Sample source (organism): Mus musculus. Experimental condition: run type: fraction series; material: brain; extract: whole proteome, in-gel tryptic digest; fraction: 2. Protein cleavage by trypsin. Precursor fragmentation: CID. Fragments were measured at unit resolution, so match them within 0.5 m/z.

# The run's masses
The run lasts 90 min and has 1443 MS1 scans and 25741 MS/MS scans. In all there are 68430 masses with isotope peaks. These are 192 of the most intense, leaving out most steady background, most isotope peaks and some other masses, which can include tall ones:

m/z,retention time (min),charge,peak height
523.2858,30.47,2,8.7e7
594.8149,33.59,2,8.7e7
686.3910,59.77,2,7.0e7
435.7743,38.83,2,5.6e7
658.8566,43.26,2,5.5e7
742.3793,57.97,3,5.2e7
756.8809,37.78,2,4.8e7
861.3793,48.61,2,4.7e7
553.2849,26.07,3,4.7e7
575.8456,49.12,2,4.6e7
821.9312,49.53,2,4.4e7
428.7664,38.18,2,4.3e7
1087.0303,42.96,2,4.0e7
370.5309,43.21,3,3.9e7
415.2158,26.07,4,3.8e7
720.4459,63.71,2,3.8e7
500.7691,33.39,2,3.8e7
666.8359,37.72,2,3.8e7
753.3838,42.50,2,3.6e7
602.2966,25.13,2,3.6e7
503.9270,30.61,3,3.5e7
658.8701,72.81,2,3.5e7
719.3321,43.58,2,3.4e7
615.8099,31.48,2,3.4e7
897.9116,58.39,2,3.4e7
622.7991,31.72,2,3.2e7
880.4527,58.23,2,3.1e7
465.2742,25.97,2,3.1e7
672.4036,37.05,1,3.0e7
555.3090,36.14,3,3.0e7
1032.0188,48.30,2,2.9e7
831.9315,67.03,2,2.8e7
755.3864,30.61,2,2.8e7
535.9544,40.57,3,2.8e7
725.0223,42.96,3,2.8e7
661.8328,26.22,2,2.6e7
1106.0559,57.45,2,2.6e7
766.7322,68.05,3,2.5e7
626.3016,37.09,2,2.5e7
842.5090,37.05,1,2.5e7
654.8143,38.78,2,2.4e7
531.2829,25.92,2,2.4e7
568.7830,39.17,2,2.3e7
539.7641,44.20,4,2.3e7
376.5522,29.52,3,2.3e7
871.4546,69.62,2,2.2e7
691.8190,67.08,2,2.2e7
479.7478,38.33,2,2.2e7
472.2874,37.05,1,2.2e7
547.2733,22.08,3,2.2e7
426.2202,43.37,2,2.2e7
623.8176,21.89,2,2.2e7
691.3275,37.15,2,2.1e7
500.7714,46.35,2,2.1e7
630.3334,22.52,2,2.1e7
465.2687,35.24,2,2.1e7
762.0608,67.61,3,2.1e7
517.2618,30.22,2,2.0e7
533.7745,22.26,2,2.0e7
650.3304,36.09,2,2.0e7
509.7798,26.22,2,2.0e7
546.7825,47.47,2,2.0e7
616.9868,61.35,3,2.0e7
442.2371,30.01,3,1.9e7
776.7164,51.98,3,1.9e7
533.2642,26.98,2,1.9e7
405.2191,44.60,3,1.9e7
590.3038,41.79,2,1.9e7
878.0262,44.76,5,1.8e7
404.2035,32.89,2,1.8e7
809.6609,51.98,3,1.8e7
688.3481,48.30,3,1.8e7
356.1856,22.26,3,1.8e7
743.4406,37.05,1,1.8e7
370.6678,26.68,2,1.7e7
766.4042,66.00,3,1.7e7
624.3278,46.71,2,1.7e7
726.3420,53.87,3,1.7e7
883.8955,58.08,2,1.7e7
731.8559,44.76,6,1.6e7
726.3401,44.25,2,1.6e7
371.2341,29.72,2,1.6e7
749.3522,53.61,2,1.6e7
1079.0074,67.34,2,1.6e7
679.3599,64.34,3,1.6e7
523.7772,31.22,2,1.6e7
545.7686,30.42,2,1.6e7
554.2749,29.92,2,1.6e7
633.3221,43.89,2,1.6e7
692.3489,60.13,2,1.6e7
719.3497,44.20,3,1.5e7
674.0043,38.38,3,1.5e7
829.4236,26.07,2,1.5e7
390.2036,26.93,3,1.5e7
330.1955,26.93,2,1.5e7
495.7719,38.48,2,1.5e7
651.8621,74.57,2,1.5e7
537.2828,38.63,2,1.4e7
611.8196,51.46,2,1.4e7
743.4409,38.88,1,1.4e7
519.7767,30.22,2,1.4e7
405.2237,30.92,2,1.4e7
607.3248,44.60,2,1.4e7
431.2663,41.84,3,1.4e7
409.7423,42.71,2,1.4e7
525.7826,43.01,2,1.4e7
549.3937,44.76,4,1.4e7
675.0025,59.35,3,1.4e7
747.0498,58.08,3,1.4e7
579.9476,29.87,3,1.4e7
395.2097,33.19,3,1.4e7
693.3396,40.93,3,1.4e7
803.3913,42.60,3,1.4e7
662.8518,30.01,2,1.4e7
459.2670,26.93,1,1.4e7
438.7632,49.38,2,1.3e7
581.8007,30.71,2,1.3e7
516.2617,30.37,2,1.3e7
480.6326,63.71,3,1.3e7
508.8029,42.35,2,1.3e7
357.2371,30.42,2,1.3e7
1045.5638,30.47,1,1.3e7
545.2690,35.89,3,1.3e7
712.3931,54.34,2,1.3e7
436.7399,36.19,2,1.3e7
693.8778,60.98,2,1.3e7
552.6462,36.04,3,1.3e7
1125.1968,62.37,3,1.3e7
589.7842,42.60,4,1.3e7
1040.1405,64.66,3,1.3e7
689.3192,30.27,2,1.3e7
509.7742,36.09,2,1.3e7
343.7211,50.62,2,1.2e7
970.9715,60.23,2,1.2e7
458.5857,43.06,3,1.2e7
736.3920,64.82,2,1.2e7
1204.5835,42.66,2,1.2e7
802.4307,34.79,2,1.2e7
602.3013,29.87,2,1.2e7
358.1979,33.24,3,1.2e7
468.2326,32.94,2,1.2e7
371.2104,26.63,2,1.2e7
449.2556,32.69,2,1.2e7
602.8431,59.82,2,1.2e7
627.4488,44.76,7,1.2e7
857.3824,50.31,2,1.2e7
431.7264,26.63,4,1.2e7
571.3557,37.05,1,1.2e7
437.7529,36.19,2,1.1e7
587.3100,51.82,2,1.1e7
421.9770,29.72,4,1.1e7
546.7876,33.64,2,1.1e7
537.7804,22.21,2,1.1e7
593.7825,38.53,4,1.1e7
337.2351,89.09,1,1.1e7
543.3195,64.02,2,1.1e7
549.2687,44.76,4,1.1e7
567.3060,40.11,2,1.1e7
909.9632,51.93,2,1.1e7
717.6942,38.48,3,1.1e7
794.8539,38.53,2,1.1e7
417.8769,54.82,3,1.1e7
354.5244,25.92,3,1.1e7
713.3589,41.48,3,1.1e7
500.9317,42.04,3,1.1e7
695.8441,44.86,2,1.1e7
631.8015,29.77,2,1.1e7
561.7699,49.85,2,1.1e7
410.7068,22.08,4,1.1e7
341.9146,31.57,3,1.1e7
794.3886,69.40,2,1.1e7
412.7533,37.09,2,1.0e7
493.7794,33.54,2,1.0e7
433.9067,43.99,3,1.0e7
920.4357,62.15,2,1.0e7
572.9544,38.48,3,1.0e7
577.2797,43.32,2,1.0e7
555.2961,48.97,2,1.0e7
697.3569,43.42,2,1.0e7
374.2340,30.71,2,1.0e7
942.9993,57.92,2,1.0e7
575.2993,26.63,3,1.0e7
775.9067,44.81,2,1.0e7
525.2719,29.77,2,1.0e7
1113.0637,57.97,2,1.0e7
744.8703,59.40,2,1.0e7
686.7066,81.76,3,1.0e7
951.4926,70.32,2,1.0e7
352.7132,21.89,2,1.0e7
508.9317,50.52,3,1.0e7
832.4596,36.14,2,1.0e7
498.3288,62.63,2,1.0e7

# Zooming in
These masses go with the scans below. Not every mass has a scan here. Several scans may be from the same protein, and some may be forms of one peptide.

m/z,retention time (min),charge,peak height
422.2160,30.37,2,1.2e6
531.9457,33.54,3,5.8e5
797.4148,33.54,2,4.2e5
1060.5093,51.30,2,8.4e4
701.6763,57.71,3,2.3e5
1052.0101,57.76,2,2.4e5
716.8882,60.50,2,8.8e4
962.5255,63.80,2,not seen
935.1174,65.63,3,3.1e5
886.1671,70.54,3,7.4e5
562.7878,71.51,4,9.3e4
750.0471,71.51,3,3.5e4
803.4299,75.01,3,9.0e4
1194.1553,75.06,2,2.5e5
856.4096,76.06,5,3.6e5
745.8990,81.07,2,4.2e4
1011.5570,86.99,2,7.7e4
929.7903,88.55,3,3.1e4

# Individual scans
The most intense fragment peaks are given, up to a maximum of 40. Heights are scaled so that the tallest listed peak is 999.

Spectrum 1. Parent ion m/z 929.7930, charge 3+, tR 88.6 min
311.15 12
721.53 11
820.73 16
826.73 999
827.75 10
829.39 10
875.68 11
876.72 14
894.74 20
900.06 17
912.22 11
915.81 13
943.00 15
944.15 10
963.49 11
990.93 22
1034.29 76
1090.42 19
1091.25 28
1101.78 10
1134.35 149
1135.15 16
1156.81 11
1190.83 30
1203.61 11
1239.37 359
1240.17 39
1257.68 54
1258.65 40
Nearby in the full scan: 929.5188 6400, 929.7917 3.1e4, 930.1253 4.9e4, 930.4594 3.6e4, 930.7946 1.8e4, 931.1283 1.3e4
First choice: YFPISLSDLASVDYDPFMHLESLK
Estimated probability: 90%
Peaks accounted for:
y22(3+) 826.73
y17(2+) 990.93
y18(2+) 1034.29
y20(2+) 1134.35
y21(2+) 1190.83
y22(2+) 1239.37

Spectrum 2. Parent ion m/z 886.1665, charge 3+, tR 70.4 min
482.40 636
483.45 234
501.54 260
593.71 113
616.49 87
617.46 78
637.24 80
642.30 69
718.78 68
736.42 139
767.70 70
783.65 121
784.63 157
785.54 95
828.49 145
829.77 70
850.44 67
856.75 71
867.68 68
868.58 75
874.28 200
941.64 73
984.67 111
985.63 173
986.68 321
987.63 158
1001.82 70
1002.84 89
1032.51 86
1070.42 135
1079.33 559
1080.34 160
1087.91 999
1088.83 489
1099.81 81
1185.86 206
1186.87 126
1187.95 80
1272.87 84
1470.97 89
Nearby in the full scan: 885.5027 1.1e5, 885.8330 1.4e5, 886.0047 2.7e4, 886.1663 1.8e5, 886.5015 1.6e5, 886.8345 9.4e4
First choice: IRDN(deam)LGISADNLTSPSPPVLIPPLR
Estimated probability: 30%
Not ruled out: IRDNLGISADN(deam)LTSPSPPVLIPPLR (prob. 5%)
Localization is not certain.
Peaks accounted for (best match):
y4 482.40
y4 13C 483.45
y9(2+) 501.54
y11(2+) 593.71
y12(2+) 637.24
b14(2+) 736.42
b7 783.65
b16(2+) 828.49
b9 941.64
y9-NH3 984.67
y9 1001.82
y21-H2O(2+) 1070.42
y21(2+) 1079.33
b21(2+) 1087.91
y11 1185.86
y11 13C 1186.87
y12 1272.87

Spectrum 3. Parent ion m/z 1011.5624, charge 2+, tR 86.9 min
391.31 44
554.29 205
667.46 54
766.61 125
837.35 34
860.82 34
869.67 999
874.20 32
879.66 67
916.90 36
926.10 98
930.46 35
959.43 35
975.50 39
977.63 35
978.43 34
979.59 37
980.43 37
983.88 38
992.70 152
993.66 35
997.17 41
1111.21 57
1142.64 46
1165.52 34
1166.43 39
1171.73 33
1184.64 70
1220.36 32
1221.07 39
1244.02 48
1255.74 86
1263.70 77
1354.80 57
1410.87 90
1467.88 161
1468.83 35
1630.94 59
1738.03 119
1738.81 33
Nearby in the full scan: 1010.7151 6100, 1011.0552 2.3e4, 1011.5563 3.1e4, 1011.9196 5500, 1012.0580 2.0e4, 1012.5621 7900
First choice: GIIPTEFGDVLIVIYPM(ox)K as its M+1 isotope
Estimated probability: 99%
Peaks accounted for:
y3 391.31
y4 554.29
y5 667.46
y6 766.61
y15(2+) 869.67
y7 879.66
y16(2+) 926.10
b9 930.46
y8 992.70
y8 13C 993.66
b11 1142.64
b12 1255.74
y11 1263.70
b13 1354.80
y12 1410.87
b14 1467.88
b14 13C 1468.83
b15 1630.94
y15 1738.03

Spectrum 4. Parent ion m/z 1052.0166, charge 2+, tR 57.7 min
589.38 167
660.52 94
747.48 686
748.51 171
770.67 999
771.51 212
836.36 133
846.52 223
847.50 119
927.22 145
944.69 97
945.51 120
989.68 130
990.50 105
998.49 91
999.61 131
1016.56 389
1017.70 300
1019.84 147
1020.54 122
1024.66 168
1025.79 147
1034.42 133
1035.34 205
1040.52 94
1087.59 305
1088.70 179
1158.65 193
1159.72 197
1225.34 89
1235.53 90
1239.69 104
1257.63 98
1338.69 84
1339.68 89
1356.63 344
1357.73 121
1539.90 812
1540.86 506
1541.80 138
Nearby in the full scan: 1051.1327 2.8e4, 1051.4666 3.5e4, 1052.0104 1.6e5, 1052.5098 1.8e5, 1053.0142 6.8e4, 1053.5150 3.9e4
First choice: SEESMPGGGLAAGLVSANSNVR
Estimated probability: 90%
Peaks accounted for:
y5 589.38
y6 660.52
y7 747.48
y7 13C 748.51
y17(2+) 770.67
y8 846.52
y8 13C 847.50
b10 945.51
b11-H2O 998.49
y10-NH3 or y21-H2O(2+) 999.61
y10 or b11 1016.56
y11 or b12 1087.59
y12 1158.65
b14-H2O 1239.69
b14 1257.63
b15-H2O 1338.69
b15 1356.63
b15 13C 1357.73
y17 1539.90
y17 13C 1540.86

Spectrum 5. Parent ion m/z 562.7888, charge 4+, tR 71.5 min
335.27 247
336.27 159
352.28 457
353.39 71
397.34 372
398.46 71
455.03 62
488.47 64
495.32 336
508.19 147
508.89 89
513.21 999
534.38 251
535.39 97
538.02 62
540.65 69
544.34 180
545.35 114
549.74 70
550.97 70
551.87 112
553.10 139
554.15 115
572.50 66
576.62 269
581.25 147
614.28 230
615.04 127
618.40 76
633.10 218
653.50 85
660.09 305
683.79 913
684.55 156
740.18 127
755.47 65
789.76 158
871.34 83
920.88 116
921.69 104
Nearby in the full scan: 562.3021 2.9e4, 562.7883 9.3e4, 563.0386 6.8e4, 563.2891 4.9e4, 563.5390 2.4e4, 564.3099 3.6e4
First choice: TVAHVAC(cam)NMLHMLVHYVPR
Estimated probability: 99%
Peaks accounted for:
b5 508.19
y4 534.38
y4 13C 535.39
b10(2+) 549.74
b15(3+) 572.50
y9(2+) 576.62
y14(3+) 581.25
y15(3+) 614.28
y10(2+) 633.10
y16(3+) or b17(3+) 660.09
b12(2+) or y17(3+) 683.79
b13(2+) 740.18
y12(2+) 755.47
b14(2+) 789.76
y14(2+) 871.34
y15(2+) 920.88

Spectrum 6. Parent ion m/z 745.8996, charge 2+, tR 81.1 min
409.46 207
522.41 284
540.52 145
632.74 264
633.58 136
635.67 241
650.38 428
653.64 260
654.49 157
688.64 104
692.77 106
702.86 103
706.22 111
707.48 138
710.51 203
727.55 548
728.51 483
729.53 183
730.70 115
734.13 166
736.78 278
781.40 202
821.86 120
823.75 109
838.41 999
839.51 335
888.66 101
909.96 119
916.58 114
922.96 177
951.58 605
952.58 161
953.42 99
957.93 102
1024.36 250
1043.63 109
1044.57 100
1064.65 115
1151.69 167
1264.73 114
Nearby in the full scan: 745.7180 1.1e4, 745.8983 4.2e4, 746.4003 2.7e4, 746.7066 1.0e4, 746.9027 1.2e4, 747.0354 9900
First choice: LLLSILGMN(deam)SWDK
Estimated probability: 80%
Peaks accounted for:
b4-H2O 409.46
b5-H2O 522.41
b5 540.52
y5 650.38
b6 653.64
b7 710.51
y6 781.40
y7 838.41
y7 13C 839.51
y8 951.58
y8 13C 952.58
b10 1043.63
y9 1064.65
y10 1151.69
y11 1264.73

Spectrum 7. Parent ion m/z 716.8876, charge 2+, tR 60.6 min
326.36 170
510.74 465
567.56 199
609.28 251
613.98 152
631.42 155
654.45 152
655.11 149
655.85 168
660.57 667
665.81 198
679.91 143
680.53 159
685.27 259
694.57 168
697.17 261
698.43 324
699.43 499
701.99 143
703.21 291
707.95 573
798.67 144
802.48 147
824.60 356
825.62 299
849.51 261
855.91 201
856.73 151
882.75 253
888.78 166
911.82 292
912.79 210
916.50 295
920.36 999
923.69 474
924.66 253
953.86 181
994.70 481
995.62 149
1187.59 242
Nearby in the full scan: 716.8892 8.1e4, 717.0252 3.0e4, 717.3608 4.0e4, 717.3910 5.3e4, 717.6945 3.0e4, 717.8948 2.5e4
First choice: IPDIAVSQFTDVK
Estimated probability: 99%
Peaks accounted for:
b3 326.36
b5 510.74
y5 or b6 609.28
y12(2+) 660.57
prec-H2O(2+) 707.95
y7 824.60
y8 923.69
y8 13C 924.66
y9 994.70
y9 13C 995.62
b11 1187.59

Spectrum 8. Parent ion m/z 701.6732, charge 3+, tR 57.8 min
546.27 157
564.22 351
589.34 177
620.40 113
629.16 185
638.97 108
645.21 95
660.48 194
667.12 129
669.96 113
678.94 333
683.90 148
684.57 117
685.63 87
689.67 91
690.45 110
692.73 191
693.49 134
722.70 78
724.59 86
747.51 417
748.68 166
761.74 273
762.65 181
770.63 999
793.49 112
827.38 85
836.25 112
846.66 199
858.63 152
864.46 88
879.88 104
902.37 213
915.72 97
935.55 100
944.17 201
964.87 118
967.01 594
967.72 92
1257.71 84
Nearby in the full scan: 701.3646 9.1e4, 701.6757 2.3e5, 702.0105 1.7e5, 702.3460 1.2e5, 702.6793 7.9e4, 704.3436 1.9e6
The same neutral mass as scan 4, in a different charge state and at about the same time. The peaks in common include scan 4's b14, y5, y6, y7, y8 and y17(2+).
First choice: SEESMPGGGLAAGLVSANSNVR
Estimated probability: 90%
Peaks accounted for:
b5-H2O 546.27
b5 564.22
y5 589.34
b14-H2O(2+) 620.40
y6 660.48
b15-H2O(2+) 669.96
b15(2+) 678.94
y7 747.51
y7 13C 748.68
y17(2+) 770.63
y18(2+) 836.25
y8 846.66
b19(2+) 858.63
y19(2+) 879.88
b20(2+) 915.72
y20(2+) 944.17
b14 1257.71

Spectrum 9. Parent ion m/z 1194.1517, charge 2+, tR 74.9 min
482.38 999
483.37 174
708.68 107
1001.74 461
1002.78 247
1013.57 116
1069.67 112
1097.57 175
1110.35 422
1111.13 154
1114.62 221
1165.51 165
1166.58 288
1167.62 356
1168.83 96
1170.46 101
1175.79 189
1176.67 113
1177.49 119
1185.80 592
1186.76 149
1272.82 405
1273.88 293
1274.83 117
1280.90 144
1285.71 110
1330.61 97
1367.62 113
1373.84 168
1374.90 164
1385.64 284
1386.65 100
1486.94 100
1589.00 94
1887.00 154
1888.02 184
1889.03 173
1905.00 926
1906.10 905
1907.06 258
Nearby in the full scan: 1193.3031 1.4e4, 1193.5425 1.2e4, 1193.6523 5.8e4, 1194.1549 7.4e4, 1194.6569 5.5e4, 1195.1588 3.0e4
First choice: DNLGISADNLTSPSPPVLIPPLR as its M+1 isotope
Estimated probability: 90%
Peaks accounted for:
y4 482.38
y4 13C 483.37
y6 708.68
y9 1001.74
y9 13C 1002.78
b10 1013.57
b11-NH3 1097.57
b11 1114.62
y11 1185.80
y11 13C 1186.76
y12 1272.82
y12 13C 1273.88
b14-H2O 1367.62
y13 1373.84
y13 13C 1374.90
b14 1385.64
b14 13C 1386.65
y14 1486.94
b19-H2O 1887.00
b19 1905.00
b19 13C 1906.10

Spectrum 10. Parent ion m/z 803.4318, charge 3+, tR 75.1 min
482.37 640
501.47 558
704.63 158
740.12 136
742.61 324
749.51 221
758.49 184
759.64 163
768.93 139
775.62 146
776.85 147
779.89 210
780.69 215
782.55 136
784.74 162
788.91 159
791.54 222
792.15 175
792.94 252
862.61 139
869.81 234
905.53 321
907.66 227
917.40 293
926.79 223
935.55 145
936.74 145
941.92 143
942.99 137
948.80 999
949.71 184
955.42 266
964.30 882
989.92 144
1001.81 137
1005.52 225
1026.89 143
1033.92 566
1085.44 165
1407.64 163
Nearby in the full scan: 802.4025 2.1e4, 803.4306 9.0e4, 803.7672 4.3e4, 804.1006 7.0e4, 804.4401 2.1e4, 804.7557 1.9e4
First choice: DNLGISADNLTSPSPPVLIPPLR + a sodium ion in place of a proton (+21.982 Da) (site open)
Estimated probability: 40%
Peaks accounted for:
y4 482.37
y9(2+) 501.47
b14(2+) 704.63
y16(2+) 869.81
b18(2+) 907.66
y18(2+) 948.80
b19(2+) 964.30
y9 1001.81
y19(2+) 1005.52
y20(2+) 1033.92
b14 1407.64

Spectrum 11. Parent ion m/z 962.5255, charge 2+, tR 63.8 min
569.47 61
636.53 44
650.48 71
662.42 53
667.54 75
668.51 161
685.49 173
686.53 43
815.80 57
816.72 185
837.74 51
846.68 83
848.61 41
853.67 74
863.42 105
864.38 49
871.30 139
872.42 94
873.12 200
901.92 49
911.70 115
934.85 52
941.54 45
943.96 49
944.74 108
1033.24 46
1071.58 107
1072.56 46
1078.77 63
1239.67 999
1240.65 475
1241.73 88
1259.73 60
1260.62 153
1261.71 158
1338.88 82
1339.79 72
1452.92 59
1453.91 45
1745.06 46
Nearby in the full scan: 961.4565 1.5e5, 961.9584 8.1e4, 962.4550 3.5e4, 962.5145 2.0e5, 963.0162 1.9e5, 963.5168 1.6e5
First choice: TGISLNVPAPQPLC(cam)ISEK
Estimated probability: 90%
Peaks accounted for:
b6-NH3 569.47
y5 636.53
b7-H2O 667.54
b7-NH3 668.51
b7 685.49
b7 13C 686.53
y7 846.68
b9 853.67
y9 1071.58
y9 13C 1072.56
b11 1078.77
y11 1239.67
y11 13C 1240.65
y12 1338.88
y12 13C 1339.79
y13 1452.92
y13 13C 1453.91

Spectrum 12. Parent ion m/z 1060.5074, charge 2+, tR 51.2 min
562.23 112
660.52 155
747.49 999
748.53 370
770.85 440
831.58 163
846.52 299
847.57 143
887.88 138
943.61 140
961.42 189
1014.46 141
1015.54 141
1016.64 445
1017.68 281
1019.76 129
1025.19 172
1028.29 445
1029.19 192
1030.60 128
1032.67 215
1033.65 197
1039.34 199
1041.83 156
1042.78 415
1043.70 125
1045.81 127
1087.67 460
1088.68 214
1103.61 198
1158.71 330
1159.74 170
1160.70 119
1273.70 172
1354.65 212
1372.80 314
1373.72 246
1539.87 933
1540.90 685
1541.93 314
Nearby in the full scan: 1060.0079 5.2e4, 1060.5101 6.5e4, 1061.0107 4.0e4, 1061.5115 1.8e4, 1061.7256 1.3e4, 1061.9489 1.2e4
First choice: SEESM(ox)PGGGLAAGLVSANSNVR as its M+1 isotope
Estimated probability: 90%
Peaks accounted for:
b5-H2O 562.23
y6 660.52
y7 747.49
y7 13C 748.53
y17(2+) 770.85
y8 846.52
y8 13C 847.57
y19(2+) 887.88
b10 961.42
b11-H2O 1014.46
y10 1016.64
y10 13C 1017.68
b11 1032.67
y11 1087.67
y11 13C 1088.68
b12 1103.61
y12 1158.71
y12 13C 1159.74
b14 1273.70
b15-H2O 1354.65
b15 1372.80
b15 13C 1373.72
y17 1539.87
y17 13C 1540.90

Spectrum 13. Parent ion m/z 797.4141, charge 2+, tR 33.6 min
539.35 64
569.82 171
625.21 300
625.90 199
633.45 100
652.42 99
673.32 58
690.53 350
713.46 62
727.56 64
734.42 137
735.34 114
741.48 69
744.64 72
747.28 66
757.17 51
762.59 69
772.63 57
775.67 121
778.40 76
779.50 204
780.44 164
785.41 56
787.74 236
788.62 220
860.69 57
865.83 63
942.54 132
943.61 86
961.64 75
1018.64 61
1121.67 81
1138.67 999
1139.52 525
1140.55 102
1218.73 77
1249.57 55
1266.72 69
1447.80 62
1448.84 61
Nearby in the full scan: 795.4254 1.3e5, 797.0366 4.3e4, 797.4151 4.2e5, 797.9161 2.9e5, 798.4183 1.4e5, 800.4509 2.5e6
First choice: TLLQPVHATGAENDK
Estimated probability: 99%
Peaks accounted for:
y11(2+) 569.82
y6 633.45
b6 652.42
y13(2+) 690.53
y7 734.42
b7-NH3 772.63
b8 860.69
y9 942.54
b9 961.64
b10 1018.64
y11-NH3 1121.67
y11 1138.67
y11 13C 1139.52
b12 1218.73
y12-NH3 1249.57
y12 1266.72
b14 1447.80
b14 13C 1448.84

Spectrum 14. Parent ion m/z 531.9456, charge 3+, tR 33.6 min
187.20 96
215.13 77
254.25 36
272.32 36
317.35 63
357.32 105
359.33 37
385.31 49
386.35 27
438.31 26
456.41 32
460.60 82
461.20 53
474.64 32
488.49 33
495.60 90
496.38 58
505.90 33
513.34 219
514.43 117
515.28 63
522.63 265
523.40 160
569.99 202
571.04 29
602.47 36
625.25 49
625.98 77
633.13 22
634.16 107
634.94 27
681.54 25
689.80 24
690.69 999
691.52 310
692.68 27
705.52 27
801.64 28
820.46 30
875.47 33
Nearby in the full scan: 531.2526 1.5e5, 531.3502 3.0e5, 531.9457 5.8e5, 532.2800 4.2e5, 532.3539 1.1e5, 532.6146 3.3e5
First choice: TLLQPVHATGAENDK
Estimated probability: 90%
Peaks accounted for:
a2 187.20
b2 215.13
b4-H2O 438.31
b4 456.41
y13(3+) 460.60
y11(2+) 569.99
y12(2+) 634.16
y13(2+) 690.69

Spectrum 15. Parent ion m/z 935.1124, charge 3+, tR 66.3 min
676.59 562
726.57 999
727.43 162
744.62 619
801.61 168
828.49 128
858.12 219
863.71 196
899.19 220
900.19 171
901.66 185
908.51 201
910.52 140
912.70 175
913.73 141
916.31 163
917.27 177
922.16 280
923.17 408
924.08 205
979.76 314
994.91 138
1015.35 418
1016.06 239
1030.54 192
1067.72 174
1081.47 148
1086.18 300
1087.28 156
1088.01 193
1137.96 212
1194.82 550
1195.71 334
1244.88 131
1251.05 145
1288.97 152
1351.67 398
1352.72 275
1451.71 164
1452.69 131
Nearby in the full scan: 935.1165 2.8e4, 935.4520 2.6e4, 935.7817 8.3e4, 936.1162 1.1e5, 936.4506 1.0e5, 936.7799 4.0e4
First choice: LPPLNSETGGNSANVPDLM(ox)DEFIAER as its M+1 isotope
Estimated probability: 25%
Peaks accounted for:
y11(2+) or b14(2+) 676.59
b15(2+) 726.57
y11 1351.67
b15 1451.71
b15 13C 1452.69

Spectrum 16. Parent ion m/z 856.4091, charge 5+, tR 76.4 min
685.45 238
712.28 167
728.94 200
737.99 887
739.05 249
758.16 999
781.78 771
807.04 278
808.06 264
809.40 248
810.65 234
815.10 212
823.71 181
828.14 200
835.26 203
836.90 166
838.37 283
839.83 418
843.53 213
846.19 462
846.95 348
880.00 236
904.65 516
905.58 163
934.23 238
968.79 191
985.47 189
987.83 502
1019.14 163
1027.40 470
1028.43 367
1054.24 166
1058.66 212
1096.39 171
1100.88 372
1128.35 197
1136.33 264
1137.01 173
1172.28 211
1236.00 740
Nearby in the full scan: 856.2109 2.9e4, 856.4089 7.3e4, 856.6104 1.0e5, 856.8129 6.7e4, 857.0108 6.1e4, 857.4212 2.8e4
First choice: YLQTIVQHHLEPTTFEDFAAQVFSPAPYHHFPADADH as its M+1 isotope
Estimated probability: 30%
Not ruled out: YLQ(deam)TIVQHHLEPTTFEDFAAQVFSPAPYHHFPADADH (prob. 20%); YLQTIVQ(deam)HHLEPTTFEDFAAQVFSPAPYHHFPADADH (prob. 20%)
Peaks accounted for (best match):
y13(2+) 737.99
b20(3+) or y14(2+) 781.78
y16(2+) 904.65
b17(2+) 1027.40
b18(2+) 1100.88
b19(2+) 1136.33
b21(2+) 1236.00

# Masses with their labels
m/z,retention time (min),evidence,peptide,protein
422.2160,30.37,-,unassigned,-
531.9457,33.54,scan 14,TLLQPVHATGAENDK,Ralgapa1
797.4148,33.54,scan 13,TLLQPVHATGAENDK,Ralgapa1
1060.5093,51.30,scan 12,SEESM(ox)PGGGLAAGLVSANSNVR as its M+1 isotope,Ralgapa1
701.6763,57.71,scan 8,SEESMPGGGLAAGLVSANSNVR,Ralgapa1
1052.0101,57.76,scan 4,SEESMPGGGLAAGLVSANSNVR,Ralgapa1
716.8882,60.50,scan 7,IPDIAVSQFTDVK,Ralgapa1
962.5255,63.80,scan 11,TGISLNVPAPQPLC(cam)ISEK,Ralgapa1
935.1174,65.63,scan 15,LPPLNSETGGNSANVPDLM(ox)DEFIAER as its M+1 isotope (only a guess),"Ralgapa1, if the peptide is right"
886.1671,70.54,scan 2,IRDN(deam)LGISADNLTSPSPPVLIPPLR (only a guess),"Ralgapa1, if the peptide is right"
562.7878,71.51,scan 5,TVAHVAC(cam)NMLHMLVHYVPR,Ralgapa1
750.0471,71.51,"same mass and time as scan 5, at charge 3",TVAHVAC(cam)NMLHMLVHYVPR,Ralgapa1
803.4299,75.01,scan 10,"DNLGISADNLTSPSPPVLIPPLR and a sodium ion in place of a proton (+21.982 Da), position not fixed by the fragments (only a guess)","Ralgapa1, if the peptide is right"
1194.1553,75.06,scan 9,DNLGISADNLTSPSPPVLIPPLR as its M+1 isotope,Ralgapa1
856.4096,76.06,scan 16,YLQTIVQHHLEPTTFEDFAAQVFSPAPYHHFPADADH as its M+1 isotope (only a guess),"Ralgapa1, if the peptide is right"
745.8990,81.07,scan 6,LLLSILGMN(deam)SWDK (uncertain),"Ralgapa1, if the peptide is right"
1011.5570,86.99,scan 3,GIIPTEFGDVLIVIYPM(ox)K as its M+1 isotope,Ralgapa1
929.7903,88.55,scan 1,YFPISLSDLASVDYDPFMHLESLK,Ralgapa1

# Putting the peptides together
- Scans 1, 3, 4, 5, 7, 8, 9, 11, 12, 13 and 14: 8 peptides of Ral GTPase-activating protein subunit alpha-1 (Ralgapa1, Q6GYP7). These scans cover residues 1102-1124, 1257-1269, 1330-1348, 1405-1419, 1447-1470, 1574-1595, 1698-1715 and 1919-1936 of its 2035 residues. Scans 2, 6, 10, 15 and 16 may belong here too.